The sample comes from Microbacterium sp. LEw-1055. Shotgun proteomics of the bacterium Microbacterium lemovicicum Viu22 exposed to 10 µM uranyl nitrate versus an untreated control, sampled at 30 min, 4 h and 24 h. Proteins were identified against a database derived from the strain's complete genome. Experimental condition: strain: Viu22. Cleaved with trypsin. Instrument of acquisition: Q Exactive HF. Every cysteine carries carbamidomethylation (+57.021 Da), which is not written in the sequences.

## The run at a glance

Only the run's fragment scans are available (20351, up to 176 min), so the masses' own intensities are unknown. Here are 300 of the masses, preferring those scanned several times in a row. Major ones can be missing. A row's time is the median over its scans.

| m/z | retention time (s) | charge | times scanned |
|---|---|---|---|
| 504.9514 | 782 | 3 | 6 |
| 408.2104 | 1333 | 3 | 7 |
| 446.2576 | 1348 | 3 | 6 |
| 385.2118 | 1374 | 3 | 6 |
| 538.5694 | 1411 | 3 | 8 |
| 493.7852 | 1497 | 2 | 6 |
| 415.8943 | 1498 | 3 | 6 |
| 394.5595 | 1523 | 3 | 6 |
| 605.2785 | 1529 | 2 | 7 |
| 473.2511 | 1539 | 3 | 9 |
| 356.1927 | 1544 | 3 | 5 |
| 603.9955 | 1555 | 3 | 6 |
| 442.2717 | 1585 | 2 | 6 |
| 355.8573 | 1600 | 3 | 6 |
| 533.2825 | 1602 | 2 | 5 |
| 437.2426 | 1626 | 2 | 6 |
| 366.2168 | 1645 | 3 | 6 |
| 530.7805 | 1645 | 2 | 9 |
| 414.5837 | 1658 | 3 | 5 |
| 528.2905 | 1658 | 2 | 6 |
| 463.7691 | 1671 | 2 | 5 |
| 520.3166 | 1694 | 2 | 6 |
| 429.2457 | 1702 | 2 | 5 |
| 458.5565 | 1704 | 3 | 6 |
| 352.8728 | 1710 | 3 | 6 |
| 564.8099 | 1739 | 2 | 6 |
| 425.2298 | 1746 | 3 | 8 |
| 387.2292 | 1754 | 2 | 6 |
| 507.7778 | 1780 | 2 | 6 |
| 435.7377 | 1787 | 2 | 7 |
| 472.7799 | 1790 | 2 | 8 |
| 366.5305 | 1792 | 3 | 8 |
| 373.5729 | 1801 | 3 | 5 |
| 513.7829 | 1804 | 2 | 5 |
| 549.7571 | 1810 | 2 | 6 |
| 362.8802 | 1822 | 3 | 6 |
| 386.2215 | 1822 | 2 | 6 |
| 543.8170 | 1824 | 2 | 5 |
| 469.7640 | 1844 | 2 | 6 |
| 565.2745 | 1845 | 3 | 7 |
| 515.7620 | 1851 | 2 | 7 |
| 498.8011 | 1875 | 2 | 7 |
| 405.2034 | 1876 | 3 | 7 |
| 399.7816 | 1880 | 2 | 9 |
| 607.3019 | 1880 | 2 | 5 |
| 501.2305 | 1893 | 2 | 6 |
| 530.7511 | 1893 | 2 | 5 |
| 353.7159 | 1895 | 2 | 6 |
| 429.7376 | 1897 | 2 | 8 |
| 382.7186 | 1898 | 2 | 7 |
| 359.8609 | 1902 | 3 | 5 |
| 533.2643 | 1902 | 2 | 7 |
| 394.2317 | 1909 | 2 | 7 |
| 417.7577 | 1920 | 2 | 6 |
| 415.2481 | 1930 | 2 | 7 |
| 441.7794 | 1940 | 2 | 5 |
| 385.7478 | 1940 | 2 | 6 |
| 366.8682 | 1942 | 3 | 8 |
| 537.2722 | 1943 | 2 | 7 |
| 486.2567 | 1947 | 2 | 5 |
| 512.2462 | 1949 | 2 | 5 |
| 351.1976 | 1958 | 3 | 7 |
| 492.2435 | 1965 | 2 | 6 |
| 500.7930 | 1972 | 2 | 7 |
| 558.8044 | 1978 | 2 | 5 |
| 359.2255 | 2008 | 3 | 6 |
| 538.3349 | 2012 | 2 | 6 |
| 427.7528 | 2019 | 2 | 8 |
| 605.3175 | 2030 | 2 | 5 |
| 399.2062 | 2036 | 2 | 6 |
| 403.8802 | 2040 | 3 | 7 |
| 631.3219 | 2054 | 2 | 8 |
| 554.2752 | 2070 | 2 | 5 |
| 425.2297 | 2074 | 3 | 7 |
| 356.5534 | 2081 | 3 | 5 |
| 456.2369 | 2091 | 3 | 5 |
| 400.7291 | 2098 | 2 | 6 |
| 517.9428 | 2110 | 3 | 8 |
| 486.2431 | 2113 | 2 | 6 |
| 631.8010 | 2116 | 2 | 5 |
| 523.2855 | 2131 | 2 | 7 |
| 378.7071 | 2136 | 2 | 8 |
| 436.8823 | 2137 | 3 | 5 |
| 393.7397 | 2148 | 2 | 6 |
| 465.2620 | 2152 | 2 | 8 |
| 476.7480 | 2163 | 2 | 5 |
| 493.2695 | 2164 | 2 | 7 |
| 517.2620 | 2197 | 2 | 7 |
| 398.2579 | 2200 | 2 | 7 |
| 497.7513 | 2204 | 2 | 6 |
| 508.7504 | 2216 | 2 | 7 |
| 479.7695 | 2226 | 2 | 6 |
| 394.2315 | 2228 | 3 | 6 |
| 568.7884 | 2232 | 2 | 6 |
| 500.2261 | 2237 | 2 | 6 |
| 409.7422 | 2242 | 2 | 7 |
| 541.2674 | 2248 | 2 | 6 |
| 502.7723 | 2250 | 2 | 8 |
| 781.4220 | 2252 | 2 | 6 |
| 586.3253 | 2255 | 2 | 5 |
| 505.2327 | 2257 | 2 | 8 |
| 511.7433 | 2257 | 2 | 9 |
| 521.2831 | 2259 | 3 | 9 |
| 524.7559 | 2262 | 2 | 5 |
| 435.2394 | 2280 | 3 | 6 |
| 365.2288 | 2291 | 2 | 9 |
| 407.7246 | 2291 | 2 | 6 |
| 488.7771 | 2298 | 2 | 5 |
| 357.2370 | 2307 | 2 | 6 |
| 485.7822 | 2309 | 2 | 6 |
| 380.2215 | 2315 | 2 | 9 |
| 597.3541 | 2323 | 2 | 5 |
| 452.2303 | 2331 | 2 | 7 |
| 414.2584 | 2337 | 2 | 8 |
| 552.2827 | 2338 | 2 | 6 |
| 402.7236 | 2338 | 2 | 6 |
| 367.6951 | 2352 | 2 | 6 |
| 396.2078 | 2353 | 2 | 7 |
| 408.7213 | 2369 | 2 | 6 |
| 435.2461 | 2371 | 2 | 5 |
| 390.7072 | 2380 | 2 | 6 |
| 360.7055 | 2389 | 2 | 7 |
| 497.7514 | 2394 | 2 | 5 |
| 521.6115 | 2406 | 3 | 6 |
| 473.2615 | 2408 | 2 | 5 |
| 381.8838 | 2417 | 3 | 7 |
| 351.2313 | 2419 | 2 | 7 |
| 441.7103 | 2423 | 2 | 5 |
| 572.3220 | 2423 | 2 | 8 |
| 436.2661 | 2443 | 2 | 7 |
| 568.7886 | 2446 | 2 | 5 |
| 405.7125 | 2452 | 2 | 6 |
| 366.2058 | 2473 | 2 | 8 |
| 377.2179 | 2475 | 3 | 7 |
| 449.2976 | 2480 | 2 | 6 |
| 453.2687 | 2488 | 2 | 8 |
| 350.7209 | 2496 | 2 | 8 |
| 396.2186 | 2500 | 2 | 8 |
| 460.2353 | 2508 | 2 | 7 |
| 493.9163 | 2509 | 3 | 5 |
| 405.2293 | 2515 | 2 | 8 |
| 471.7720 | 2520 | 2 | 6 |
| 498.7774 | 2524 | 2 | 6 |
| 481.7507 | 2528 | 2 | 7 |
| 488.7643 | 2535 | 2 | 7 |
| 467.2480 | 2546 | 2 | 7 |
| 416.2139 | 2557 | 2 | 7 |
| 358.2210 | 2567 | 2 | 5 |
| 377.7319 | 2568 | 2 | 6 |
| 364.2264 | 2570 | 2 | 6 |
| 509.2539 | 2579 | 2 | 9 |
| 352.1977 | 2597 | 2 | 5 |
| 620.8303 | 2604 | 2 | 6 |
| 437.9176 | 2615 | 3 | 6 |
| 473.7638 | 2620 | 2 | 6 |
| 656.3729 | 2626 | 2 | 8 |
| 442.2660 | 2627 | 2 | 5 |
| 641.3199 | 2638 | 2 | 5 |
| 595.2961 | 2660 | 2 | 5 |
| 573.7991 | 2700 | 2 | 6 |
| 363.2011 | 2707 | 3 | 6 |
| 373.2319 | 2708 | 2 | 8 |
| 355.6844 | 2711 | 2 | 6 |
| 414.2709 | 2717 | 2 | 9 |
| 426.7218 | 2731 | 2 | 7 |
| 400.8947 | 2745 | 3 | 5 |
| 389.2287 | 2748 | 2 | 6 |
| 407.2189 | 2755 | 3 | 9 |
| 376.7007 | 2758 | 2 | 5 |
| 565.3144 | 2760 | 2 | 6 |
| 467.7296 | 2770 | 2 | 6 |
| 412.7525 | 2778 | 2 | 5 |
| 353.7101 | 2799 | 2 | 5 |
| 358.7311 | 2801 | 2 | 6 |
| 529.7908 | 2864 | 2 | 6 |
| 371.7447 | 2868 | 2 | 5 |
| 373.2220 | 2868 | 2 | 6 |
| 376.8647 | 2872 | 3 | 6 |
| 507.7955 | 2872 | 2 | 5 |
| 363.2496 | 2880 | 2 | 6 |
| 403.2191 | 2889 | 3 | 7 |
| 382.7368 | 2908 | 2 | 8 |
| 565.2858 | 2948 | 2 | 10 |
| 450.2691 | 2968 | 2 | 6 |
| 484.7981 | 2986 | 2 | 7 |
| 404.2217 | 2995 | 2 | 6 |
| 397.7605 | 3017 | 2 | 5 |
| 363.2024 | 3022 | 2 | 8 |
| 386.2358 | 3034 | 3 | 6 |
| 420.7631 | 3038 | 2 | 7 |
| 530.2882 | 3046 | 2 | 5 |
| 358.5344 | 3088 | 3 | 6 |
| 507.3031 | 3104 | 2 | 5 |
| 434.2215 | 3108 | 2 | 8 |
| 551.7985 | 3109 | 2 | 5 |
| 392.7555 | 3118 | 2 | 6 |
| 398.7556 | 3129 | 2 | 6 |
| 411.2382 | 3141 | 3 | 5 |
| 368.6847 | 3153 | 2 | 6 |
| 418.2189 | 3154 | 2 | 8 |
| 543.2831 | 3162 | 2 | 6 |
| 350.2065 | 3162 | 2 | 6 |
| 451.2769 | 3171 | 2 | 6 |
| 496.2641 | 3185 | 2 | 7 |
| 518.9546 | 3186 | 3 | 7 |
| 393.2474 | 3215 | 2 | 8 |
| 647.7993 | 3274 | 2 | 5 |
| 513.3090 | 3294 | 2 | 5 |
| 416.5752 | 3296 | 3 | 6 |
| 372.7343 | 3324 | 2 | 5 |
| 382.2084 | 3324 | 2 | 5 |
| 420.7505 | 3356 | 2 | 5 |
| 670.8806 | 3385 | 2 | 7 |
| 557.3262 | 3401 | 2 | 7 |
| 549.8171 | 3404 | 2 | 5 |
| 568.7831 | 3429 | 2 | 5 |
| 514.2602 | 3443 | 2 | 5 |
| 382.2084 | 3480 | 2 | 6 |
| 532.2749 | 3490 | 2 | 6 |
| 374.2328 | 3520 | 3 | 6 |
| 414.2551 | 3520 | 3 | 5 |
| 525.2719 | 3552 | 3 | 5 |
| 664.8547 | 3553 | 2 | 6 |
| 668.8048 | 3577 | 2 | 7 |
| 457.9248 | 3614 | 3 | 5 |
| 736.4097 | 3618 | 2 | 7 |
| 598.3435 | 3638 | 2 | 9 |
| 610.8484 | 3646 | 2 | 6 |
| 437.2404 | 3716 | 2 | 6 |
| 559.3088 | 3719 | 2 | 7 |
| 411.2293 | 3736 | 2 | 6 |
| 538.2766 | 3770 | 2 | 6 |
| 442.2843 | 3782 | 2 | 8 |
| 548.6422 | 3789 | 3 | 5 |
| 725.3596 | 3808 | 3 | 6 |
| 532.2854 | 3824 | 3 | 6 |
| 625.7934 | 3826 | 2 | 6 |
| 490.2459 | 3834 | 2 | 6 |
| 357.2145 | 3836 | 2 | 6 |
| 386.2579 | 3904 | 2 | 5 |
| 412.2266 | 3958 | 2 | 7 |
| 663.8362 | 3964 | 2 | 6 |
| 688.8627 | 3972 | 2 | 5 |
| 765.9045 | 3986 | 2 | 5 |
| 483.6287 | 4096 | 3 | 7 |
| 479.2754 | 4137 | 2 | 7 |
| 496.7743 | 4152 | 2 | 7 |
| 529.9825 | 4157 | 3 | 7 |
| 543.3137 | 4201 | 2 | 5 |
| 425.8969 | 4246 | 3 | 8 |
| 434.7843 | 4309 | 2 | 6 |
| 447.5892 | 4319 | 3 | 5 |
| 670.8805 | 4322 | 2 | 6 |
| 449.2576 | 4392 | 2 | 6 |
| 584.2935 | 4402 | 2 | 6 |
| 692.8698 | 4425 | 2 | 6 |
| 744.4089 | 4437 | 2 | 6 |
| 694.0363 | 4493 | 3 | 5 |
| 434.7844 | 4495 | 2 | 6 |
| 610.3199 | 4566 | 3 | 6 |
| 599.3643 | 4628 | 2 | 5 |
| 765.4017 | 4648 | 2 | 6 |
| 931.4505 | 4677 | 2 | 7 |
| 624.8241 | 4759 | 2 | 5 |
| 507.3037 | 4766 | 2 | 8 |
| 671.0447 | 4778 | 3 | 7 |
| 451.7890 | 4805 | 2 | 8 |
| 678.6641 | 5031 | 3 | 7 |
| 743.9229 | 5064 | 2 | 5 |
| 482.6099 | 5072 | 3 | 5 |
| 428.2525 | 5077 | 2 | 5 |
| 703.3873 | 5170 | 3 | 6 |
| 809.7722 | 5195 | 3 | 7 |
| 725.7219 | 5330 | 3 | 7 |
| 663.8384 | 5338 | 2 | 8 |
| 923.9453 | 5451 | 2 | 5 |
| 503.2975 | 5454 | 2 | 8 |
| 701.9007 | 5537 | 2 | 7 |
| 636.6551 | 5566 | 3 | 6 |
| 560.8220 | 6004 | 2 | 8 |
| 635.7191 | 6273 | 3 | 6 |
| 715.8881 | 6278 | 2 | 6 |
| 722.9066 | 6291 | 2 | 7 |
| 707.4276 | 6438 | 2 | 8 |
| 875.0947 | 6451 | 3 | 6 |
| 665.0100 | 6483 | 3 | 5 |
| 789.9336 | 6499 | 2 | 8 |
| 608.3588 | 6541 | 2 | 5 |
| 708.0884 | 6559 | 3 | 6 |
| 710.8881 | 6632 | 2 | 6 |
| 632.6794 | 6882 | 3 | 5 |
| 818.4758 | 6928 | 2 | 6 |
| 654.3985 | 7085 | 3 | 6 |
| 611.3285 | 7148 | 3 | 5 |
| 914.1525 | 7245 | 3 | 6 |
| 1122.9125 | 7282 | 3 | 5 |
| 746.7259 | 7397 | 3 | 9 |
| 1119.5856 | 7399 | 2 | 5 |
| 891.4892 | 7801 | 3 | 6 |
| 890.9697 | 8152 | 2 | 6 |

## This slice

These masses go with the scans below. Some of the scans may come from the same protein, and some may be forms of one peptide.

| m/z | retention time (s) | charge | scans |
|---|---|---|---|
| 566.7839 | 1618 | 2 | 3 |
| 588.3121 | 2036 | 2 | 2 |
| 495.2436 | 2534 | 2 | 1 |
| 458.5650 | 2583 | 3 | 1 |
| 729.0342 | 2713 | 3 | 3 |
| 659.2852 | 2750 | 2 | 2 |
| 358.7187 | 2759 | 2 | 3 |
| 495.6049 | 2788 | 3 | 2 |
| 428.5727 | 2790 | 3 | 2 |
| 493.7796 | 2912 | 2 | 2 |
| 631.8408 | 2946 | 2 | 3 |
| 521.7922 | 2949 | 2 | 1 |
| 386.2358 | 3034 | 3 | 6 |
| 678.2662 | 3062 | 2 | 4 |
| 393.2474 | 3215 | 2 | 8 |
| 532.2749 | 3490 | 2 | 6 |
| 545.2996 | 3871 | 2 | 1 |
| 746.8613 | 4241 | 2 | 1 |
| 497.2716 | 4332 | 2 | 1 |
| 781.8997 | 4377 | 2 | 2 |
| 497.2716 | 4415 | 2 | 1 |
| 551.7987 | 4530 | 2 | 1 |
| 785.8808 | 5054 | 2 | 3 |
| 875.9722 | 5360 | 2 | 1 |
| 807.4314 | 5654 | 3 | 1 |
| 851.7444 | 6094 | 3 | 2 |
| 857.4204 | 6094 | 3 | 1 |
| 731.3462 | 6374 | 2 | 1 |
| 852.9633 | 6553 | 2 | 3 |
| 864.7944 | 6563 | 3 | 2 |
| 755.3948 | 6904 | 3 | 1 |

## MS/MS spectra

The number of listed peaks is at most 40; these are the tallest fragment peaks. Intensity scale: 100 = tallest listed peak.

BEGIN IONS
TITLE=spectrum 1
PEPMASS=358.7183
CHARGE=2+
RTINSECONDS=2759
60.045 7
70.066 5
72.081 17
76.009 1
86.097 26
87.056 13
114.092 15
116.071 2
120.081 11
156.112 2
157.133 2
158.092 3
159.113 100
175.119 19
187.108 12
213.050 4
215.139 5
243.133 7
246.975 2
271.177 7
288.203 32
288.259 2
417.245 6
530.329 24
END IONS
Plausible peptides: unknown

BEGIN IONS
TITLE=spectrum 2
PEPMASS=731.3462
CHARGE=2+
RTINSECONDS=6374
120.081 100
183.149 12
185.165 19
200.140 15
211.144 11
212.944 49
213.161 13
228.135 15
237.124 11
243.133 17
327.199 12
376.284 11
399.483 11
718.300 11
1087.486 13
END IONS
Plausible peptides: {"NLVCACPPIEAFA": "90%"}
Labelled peaks: 120.081 (imm(F)), 185.165 (LV-CO internal), 243.133 (IE internal), 228.135 (b2), 200.140 (a2), 213.161 (LV internal), 183.149 (PI-CO internal), 327.199 (b3), 718.300 (b6), 237.124 (y2), 211.144 (PI internal)

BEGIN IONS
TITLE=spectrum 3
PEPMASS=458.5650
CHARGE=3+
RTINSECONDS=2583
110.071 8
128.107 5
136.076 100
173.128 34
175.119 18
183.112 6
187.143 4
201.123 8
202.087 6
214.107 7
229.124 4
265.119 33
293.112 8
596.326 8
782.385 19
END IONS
Plausible peptides: {"YEVTVADGNIHR": "90%"}
Labelled peaks: 136.076 (imm(Y)), 173.128 (VT-CO internal), 265.119 (a2), 782.385 (y7), 175.119 (y1), 293.112 (b2), 201.123 (VT internal), 596.326 (y5), 110.071 (imm(H)), 183.112 (VT-H2O internal)

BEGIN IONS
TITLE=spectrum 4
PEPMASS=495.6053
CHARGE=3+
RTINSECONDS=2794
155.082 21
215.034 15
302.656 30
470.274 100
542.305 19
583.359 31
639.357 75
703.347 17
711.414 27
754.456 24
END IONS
Plausible peptides: {"RALELQAPGVM(ox)QR": "90%"}
Labelled peaks: 470.274 (b4), 639.357 (y6-CH4SO), 583.359 (b5), 711.414 (b6), 155.082 (PG internal), 542.305 (y5-CH4SO), 703.347 (y6)

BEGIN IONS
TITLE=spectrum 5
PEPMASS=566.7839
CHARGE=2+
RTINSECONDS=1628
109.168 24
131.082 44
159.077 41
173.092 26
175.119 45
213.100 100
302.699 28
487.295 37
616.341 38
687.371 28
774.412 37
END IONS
Plausible peptides: {"EASASAEAAAVR": "90%"}
Labelled peaks: 175.119 (y1), 131.082 (AS-CO internal), 159.077 (AS internal), 616.341 (y6), 774.412 (y8), 487.295 (y5), 687.371 (y7), 173.092 (a2)

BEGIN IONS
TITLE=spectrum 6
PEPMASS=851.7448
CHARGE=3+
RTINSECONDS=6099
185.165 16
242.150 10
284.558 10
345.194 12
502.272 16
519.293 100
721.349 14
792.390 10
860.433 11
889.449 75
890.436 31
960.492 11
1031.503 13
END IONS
Plausible peptides: {"GALEDAGAMEYTTIVAAPASDPAGFK": "90%"}
Labelled peaks: 519.293 (y5), 889.449 (y9), 502.272 (y5-NH3), 721.349 (y7), 1031.503 (y11), 960.492 (y10), 860.433 (y17-H2O++), 242.150 (b3), 792.390 (y8)

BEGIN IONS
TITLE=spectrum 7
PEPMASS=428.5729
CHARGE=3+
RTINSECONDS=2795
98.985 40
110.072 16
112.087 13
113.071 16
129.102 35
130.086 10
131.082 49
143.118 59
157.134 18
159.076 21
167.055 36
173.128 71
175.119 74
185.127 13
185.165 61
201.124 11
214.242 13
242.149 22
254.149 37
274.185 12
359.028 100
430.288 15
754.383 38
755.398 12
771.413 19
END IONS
Plausible peptides: {"ASLAGLPEDRVR": "75%"}
Labelled peaks: 175.119 (y1), 131.082 (a2), 754.383 (y6-NH3), 254.149 (b3-H2O), 242.149 (LAG internal), 159.076 (b2), 771.413 (y6), 430.288 (y3), 112.087 (imm(R-NH3)), 274.185 (y2)

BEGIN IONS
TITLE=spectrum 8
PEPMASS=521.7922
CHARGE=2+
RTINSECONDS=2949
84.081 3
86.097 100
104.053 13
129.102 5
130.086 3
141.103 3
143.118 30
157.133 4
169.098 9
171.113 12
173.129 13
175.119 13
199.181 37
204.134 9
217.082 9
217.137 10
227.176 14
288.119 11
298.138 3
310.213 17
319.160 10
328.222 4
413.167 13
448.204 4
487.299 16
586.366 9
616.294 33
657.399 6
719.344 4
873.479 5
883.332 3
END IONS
Plausible peptides: {"LLTVPAEDGK": "99%"}
Labelled peaks: 86.097 (imm(L/I)), 199.181 (a2), 616.294 (y6), 310.213 (b3-H2O), 227.176 (b2), 413.167 (PAED internal), 319.160 (y3), 169.098 (PA internal), 204.134 (y2), 129.102 (y1-H2O), 328.222 (b3), 448.204 (y4), 141.103 (PA-CO internal), 130.086 (y1-NH3), 298.138 (PAE internal), 84.081 (imm(K-NH3))

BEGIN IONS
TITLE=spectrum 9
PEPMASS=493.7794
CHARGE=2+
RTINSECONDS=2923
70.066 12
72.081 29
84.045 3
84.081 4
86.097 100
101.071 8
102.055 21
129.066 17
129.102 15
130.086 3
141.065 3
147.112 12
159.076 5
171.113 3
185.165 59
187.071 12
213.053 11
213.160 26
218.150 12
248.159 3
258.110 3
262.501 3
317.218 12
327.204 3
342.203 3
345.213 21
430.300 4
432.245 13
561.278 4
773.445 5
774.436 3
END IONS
Plausible peptides: {"AGEADLIVAK": "99%"}
Labelled peaks: 86.097 (imm(L/I)), 185.165 (IV-CO internal), 72.081 (imm(V)), 213.160 (IV internal), 102.055 (imm(E)), 129.066 (b2), 129.102 (y1-H2O), 187.071 (GE internal), 317.218 (y3), 218.150 (y2), 147.112 (y1), 101.071 (a2), 159.076 (GE-CO internal), 84.081 (imm(K-NH3)), 430.300 (y4), 342.203 (DLI internal), 130.086 (y1-NH3), 84.045 (imm(E-H2O)), 258.110 (b3), 171.113 (VA internal)

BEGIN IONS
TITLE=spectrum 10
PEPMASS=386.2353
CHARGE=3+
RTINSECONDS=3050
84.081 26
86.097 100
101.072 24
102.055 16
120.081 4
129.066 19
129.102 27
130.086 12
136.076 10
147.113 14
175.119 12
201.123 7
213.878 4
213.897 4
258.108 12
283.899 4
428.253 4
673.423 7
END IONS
Plausible peptides: {"TTRTPIRGVR": "60%"}
Labelled peaks: 86.097 (imm(L/I)), 175.119 (y1)

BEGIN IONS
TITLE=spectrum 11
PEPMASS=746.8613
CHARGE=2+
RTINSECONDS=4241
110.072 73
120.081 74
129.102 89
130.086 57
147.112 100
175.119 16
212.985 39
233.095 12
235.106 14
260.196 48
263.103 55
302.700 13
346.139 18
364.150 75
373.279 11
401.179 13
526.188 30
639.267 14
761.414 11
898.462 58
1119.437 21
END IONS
Plausible peptides: unknown

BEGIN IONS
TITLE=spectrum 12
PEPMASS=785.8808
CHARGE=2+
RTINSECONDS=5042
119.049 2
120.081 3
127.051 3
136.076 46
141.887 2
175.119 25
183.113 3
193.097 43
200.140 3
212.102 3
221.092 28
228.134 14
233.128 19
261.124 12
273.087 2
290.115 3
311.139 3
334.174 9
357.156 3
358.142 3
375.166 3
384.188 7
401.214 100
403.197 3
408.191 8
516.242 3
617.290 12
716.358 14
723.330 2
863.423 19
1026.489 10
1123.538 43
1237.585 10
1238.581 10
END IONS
Plausible peptides: {"GYINPYFVTDPER": "50%", "GYLNPYFVTDPER": "50%"}
These differ only by I and L, which have the same mass.
Labelled peaks for the first candidate: 401.214 (y3), 136.076 (imm(Y)), 1123.538 (y9), 193.097 (a2), 221.092 (b2), 175.119 (y1), 233.128 (PY-CO internal), 863.423 (y7), 228.134 (IN internal), 716.358 (y6), 617.290 (y5), 261.124 (PY internal), 1026.489 (y8), 1238.581 (y10 isotope), 1237.585 (y10), 334.174 (b3), 408.191 (PYF internal), 384.188 (y3-NH3), 120.081 (imm(F)), 375.166 (NPY internal), 212.102 (NP internal), 311.139 (YF internal), 516.242 (y4), 200.140 (IN-CO internal), 723.330 (PYFVTD internal)

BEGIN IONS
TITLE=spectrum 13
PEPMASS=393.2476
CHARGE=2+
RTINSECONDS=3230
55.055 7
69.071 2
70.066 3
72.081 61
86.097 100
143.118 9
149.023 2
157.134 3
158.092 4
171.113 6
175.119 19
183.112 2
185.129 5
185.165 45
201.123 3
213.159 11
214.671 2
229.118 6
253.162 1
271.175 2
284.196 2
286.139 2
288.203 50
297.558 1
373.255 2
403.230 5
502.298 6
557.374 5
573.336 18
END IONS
Plausible peptides: {"VIAVDLR": "85%", "VLAVDLR": "15%"}
These differ only by I and L, which have the same mass.
Labelled peaks for the first candidate: 86.097 (imm(L/I)), 72.081 (imm(V)), 288.203 (y2), 185.165 (a2), 175.119 (y1), 573.336 (y5), 213.159 (b2), 143.118 (AV-CO internal), 229.118 (DL internal), 171.113 (AV internal), 502.298 (y4), 403.230 (y3), 185.129 (IA internal), 158.092 (y1-NH3), 201.123 (DL-CO internal), 157.134 (IA-CO internal), 286.139 (AVD internal), 271.175 (y2-NH3), 284.196 (b3)

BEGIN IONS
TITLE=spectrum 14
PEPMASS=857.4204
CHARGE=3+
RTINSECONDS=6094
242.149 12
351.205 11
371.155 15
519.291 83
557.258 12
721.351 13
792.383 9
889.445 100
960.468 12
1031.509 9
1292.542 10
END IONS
Plausible peptides: {"GALEDAGAM(ox)EYTTIVAAPASDPAGFK selected as M+1": "90%"}
Labelled peaks: 889.445 (y9), 519.291 (y5), 371.155 (PASD internal), 721.351 (y7), 960.468 (y10), 242.149 (b3), 557.258 (b6), 351.205 (y3), 1031.509 (y11), 792.383 (y8)

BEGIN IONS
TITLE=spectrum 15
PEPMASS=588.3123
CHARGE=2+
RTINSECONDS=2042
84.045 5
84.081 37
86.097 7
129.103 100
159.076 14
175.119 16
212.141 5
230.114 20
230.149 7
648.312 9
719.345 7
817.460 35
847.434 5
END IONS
Plausible peptides: {"SAAVKAPGFGDR": "99%"}
Labelled peaks: 84.081 (imm(K-NH3)), 230.114 (b3), 175.119 (y1), 159.076 (b2), 648.312 (y6), 719.345 (y7), 847.434 (y8)

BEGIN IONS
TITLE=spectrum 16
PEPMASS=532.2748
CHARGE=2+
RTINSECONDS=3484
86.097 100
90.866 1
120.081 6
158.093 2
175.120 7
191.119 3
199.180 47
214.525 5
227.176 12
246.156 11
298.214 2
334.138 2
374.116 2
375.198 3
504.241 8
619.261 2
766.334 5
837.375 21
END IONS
Plausible peptides: {"IIAFDEEAR": "99%"}
Labelled peaks: 86.097 (imm(L/I)), 199.180 (a2), 837.375 (y7), 227.176 (b2), 246.156 (y2), 504.241 (y4), 175.120 (y1), 120.081 (imm(F)), 766.334 (y6), 375.198 (y3), 298.214 (b3), 334.138 (AFD internal), 619.261 (y5), 374.116 (DEE internal), 158.093 (y1-NH3)

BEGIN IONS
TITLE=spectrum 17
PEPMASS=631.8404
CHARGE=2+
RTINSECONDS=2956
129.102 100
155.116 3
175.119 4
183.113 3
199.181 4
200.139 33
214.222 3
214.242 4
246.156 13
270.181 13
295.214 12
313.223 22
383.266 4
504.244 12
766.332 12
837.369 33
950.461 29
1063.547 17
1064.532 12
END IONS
Compared with scan 16, the neutral mass is about 199.13 Da heavier. Shared peaks include that scan's y1, y2, y4, y6 and y7.
Plausible peptides: {"AKIIAFDEEAR": "99%"}
Labelled peaks: 200.139 (b2), 837.369 (y7), 950.461 (y8), 313.223 (b3), 1063.547 (y9), 246.156 (y2), 766.332 (y6), 295.214 (b3-H2O), 504.244 (y4), 175.119 (y1), 183.113 (b2-NH3)

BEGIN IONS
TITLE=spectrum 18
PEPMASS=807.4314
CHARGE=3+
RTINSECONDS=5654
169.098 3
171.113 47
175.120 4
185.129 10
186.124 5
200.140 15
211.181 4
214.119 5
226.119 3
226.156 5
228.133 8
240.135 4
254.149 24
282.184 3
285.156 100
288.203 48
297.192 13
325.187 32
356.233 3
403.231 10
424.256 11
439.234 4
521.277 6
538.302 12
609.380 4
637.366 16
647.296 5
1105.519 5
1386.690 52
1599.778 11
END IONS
Plausible peptides: {"GINLPGVAVNVPALSQKDEDDLR": "90%"}
Labelled peaks: 285.156 (b3), 1386.690 (y12), 288.203 (y2), 171.113 (b2), 325.187 (NLP internal), 254.149 (PGV internal), 200.140 (IN-CO internal), 538.302 (PGVAVN internal), 424.256 (PGVAV internal), 403.231 (y3), 185.129 (AL internal), 228.133 (IN internal), 1105.519 (y9), 647.296 (y5), 214.119 (VN internal), 186.124 (VN-CO internal), 175.120 (y1), 282.184 (PAL internal), 169.098 (PA internal)

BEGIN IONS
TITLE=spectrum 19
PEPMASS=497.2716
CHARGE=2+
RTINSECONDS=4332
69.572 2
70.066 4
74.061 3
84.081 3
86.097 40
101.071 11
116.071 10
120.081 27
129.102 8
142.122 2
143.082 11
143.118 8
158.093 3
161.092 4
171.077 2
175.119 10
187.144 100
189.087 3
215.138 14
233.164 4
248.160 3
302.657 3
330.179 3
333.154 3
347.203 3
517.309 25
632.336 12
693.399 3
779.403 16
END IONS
Plausible peptides: {"TLFDGITAR": "99%"}
Labelled peaks: 187.144 (a2), 86.097 (imm(L/I)), 120.081 (imm(F)), 517.309 (y5), 779.403 (y7), 215.138 (b2), 632.336 (y6), 175.119 (y1), 330.179 (y3-NH3), 347.203 (y3), 158.093 (y1-NH3), 74.061 (a1)

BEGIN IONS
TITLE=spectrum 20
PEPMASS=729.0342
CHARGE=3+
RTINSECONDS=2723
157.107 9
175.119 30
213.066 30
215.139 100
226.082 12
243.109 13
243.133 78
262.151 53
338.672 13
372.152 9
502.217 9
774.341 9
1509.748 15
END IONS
Plausible peptides: {"LEENQILVSRPDDERESR": "90%"}
Labelled peaks: 215.139 (a2), 243.133 (b2), 262.151 (y2), 175.119 (y1), 1509.748 (b13), 243.109 (NQ internal), 338.672 (y5++), 774.341 (y6-NH3), 502.217 (y8++), 157.107 (y1-H2O), 372.152 (ENQ internal)

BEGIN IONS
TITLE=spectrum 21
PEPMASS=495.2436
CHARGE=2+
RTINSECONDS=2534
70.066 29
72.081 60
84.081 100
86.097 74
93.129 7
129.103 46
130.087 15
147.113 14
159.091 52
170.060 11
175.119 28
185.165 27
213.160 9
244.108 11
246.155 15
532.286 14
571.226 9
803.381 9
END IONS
Plausible peptides: {"WGVDTANAR": "99%"}
Labelled peaks: 72.081 (imm(V)), 159.091 (imm(W)), 175.119 (y1), 246.155 (y2), 532.286 (y5), 244.108 (b2)

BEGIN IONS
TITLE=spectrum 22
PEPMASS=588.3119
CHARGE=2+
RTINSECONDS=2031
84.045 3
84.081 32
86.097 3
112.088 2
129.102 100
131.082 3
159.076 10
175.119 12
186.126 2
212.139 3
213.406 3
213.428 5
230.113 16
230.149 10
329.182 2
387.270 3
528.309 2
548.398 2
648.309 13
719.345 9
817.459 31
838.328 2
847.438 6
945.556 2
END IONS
Same precursor as scan 15 and at about the same time. Recurring here: scan 15's b2, b3, y1, y6, y7 and y8.
Plausible peptides: {"SAAVKAPGFGDR": "99%"}
Labelled peaks: 84.081 (imm(K-NH3)), 230.113 (b3), 648.309 (y6), 175.119 (y1), 159.076 (b2), 719.345 (y7), 847.438 (y8), 131.082 (a2), 329.182 (b4), 112.088 (imm(R-NH3)), 528.309 (b6)

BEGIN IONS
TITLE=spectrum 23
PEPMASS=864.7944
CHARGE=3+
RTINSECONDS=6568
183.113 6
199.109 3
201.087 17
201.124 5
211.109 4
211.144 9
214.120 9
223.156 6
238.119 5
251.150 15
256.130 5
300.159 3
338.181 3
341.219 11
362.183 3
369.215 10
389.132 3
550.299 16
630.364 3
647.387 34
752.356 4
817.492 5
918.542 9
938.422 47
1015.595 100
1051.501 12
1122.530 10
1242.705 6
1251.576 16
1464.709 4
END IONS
Plausible peptides: {"HLEGISDADIAEVNIPTGIPLVYR": "99%"}
Labelled peaks: 1015.595 (y9), 938.422 (b9), 647.387 (y5), 201.087 (AE internal), 1251.576 (b12), 550.299 (b5), 251.150 (b2), 1051.501 (b10), 1122.530 (b11), 369.215 (IPTG internal), 214.120 (VN internal), 918.542 (y8), 211.144 (IP internal), 223.156 (a2), 1242.705 (y11), 183.113 (IS-H2O internal), 238.119 (PTG-H2O internal), 817.492 (y7), 201.124 (IS internal), 256.130 (PTG internal), 752.356 (b7), 1464.709 (b14), 362.183 (b3-H2O), 338.181 (y2), 199.109 (PT internal), 630.364 (y5-NH3), 389.132 (SDAD internal)

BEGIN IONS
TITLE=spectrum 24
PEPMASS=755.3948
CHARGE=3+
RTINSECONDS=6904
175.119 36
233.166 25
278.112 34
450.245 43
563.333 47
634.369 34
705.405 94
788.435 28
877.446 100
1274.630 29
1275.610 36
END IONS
Plausible peptides: {"YNQLLRIEEDLGDAAIFAGR": "90%"}
Labelled peaks: 877.446 (y9), 705.405 (y7), 563.333 (y5), 450.245 (y4), 175.119 (y1), 278.112 (b2), 634.369 (y6), 1274.630 (b10), 788.435 (b6)

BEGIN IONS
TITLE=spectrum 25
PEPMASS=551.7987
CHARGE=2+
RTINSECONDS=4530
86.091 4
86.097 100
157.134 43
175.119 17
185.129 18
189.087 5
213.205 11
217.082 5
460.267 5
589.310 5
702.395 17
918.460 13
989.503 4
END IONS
Plausible peptides: {"LASELEWVR": "99%"}
Labelled peaks: 86.097 (imm(L/I)), 157.134 (a2), 185.129 (b2), 175.119 (y1), 702.395 (y5), 918.460 (y7), 589.310 (y4), 189.087 (SE-CO internal), 460.267 (y3), 217.082 (SE internal), 989.503 (y8)

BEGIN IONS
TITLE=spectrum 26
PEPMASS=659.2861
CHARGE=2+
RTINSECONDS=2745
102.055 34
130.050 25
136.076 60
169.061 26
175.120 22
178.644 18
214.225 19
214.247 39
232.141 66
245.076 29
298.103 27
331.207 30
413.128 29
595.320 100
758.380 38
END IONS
Plausible peptides: {"EGEDEYTYVGR": "99%"}
Labelled peaks: 595.320 (y5), 232.141 (y2), 136.076 (imm(Y)), 758.380 (y6), 102.055 (a1), 331.207 (y3), 413.128 (b4-H2O), 245.076 (ED internal), 298.103 (b3-H2O), 169.061 (b2-H2O), 175.120 (y1)

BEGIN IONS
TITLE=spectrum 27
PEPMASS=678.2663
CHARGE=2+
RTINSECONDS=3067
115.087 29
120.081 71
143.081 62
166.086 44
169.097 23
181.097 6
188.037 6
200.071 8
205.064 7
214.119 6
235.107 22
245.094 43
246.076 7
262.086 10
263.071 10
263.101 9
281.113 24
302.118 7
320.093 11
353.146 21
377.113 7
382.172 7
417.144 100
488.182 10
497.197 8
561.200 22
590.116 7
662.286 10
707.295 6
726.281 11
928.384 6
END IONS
Plausible peptides: {"AAAPM(ox)GDPSGGM(ox)DF": "90%"}
Labelled peaks: 417.144 (PM(ox)GD internal), 120.081 (imm(F)), 143.081 (b2), 166.086 (y1), 245.094 (PM(ox) internal), 115.087 (a2), 281.113 (y2), 169.097 (AP internal), 561.200 (PSGGM(ox)D internal), 320.093 (M(ox)GD internal), 726.281 (y7), 263.071 (M(ox)D internal), 262.086 (GGM(ox) internal), 263.101 (y2-H2O), 205.064 (M(ox)G internal), 377.113 (GGM(ox)D internal), 302.118 (PM(ox)G internal), 214.119 (b3), 928.384 (b11)

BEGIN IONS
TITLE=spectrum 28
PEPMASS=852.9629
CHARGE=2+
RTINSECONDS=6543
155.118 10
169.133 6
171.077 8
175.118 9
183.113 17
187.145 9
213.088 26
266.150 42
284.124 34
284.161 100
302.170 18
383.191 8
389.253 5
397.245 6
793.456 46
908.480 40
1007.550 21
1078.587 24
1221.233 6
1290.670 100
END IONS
Plausible peptides: {"LSTLPDAVDGYIATLR": "99%"}
Labelled peaks: 284.161 (b3-H2O), 1290.670 (y12), 793.456 (y7), 908.480 (y8), 284.124 (PDA internal), 213.088 (PD internal), 1078.587 (y10), 1007.550 (y9), 302.170 (b3), 183.113 (b2-H2O), 175.118 (y1), 383.191 (PDAV internal), 397.245 (b4-H2O), 389.253 (y3)

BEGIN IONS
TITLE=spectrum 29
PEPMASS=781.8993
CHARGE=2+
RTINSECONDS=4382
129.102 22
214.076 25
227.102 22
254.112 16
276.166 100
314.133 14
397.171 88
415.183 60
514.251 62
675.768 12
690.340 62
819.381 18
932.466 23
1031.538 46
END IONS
Plausible peptides: {"(ac)-TTSTVVIEPTTDTR": "45%", "(ac)-TTSTVVLEPTTDTR": "45%"}
These differ only by I and L, which have the same mass.
Labelled peaks for the first candidate: 276.166 (y2), 514.251 (b5-H2O), 690.340 (y6), 415.183 (b4-H2O), 1031.538 (y9), 932.466 (y8), 227.102 (b2-H2O), 819.381 (y7), 314.133 (b3-H2O)

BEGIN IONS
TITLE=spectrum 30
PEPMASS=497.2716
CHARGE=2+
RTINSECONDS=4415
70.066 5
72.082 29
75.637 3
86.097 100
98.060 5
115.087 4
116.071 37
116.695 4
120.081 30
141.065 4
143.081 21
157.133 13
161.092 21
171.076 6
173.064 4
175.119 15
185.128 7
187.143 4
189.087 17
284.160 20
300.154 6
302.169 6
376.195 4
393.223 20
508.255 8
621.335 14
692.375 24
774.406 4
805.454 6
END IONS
Plausible peptides: {"STLALDFAR": "99%"}
Labelled peaks: 86.097 (imm(L/I)), 120.081 (imm(F)), 692.375 (y6), 161.092 (a2), 284.160 (b3-H2O), 393.223 (y3), 189.087 (b2), 175.119 (y1), 621.335 (y5), 157.133 (LA-CO internal), 508.255 (y4), 185.128 (LA internal), 805.454 (y7), 300.154 (ALD internal), 171.076 (b2-H2O), 302.169 (b3), 376.195 (y3-NH3)

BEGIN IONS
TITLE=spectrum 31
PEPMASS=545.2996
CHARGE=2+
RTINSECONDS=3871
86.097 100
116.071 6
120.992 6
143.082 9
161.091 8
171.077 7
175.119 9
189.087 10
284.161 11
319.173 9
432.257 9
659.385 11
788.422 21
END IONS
Plausible peptides: {"STIEQVLGSR": "99%"}
Labelled peaks: 86.097 (imm(L/I)), 788.422 (y7), 284.161 (b3-H2O), 659.385 (y6), 189.087 (b2), 319.173 (y3), 175.119 (y1), 432.257 (y4), 161.091 (a2), 171.077 (b2-H2O)

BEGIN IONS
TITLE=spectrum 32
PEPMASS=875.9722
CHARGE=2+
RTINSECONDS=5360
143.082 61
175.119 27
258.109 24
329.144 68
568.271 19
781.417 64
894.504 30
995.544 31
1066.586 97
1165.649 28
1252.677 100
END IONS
Plausible peptides: {"AAADAVSVATISGSIVYR": "99%"}
Labelled peaks: 1252.677 (y12), 1066.586 (y10), 329.144 (b4), 781.417 (y7), 143.082 (b2), 995.544 (y9), 894.504 (y8), 1165.649 (y11), 175.119 (y1), 258.109 (AAD internal), 568.271 (b7-H2O)

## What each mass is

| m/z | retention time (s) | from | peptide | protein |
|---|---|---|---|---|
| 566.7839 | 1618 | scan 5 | EASASAEAAAVR | - |
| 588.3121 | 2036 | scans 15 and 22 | SAAVKAPGFGDR | groEL |
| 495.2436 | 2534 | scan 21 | WGVDTANAR | - |
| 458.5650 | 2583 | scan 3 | YEVTVADGNIHR | - |
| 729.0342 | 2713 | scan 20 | LEENQILVSRPDDERESR | - |
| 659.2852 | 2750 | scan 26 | EGEDEYTYVGR | - |
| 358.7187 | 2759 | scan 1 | unknown | - |
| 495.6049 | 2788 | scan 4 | RALELQAPGVM(ox)QR | atpA |
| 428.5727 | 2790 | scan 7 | ASLAGLPEDRVR (uncertain) | dTDP-glucose 4,6-dehydratase (A0A147EVQ8), if the peptide is right |
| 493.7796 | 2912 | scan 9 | AGEADLIVAK | dnaB |
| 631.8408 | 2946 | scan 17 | AKIIAFDEEAR | groEL |
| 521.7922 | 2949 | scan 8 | LLTVPAEDGK | - |
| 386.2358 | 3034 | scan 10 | TTRTPIRGVR (uncertain) | - |
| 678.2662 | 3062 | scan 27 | AAAPM(ox)GDPSGGM(ox)DF | a variant or close relative of groEL |
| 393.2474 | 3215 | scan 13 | VIAVDLR | Alpha/beta hydrolase (A0A4Y3QM22) |
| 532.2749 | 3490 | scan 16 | IIAFDEEAR | groEL |
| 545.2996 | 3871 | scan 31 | STIEQVLGSR | - |
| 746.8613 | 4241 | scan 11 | unknown | - |
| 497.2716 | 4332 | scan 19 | TLFDGITAR | Alpha/beta hydrolase (A0A4Y3QM22) |
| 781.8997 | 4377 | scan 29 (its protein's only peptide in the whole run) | (ac)-TTSTVVIEPTTDTR (I or L uncertain) | Sugar ABC transporter permease (A0A4Y3QPJ8) (rests on one peptide) |
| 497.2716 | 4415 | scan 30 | STLALDFAR | dnaB |
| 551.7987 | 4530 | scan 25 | LASELEWVR | - |
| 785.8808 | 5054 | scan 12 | GYINPYFVTDPER (I or L uncertain) | groEL |
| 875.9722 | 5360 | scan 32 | AAADAVSVATISGSIVYR | - |
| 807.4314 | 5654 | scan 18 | GINLPGVAVNVPALSQKDEDDLR | - |
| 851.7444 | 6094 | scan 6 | GALEDAGAMEYTTIVAAPASDPAGFK | atpA |
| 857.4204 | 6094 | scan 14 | GALEDAGAM(ox)EYTTIVAAPASDPAGFK selected as M+1 | atpA |
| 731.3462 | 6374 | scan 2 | NLVCACPPIEAFA | - |
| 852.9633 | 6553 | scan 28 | LSTLPDAVDGYIATLR | - |
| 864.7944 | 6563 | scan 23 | HLEGISDADIAEVNIPTGIPLVYR | - |
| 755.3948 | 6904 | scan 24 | YNQLLRIEEDLGDAAIFAGR | - |

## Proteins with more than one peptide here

- Scans 4, 6 and 14: 2 peptides of ATP synthase subunit alpha (atpA, A0A147ESU5, Microbacterium testaceum). These scans cover residues 131-143 and 222-247 of its 543 residues.
- Scans 9 and 30: 2 peptides of Replicative DNA helicase (dnaB, A0A2T7W7P4, Microbacterium testaceum). These scans cover residues 228-236 and 419-428 of its 455 residues.
- Scans 12, 15, 16, 17, 22 and 27: 5 peptides of Chaperonin GroEL (groEL, A0A147FBV7, Microbacterium testaceum) or of its close relatives.
- Scans 13 and 19: 2 peptides of Alpha/beta hydrolase (MTE01_22590, A0A4Y3QM22, Microbacterium testaceum). These scans cover residues 2-10 and 63-69 of its 370 residues.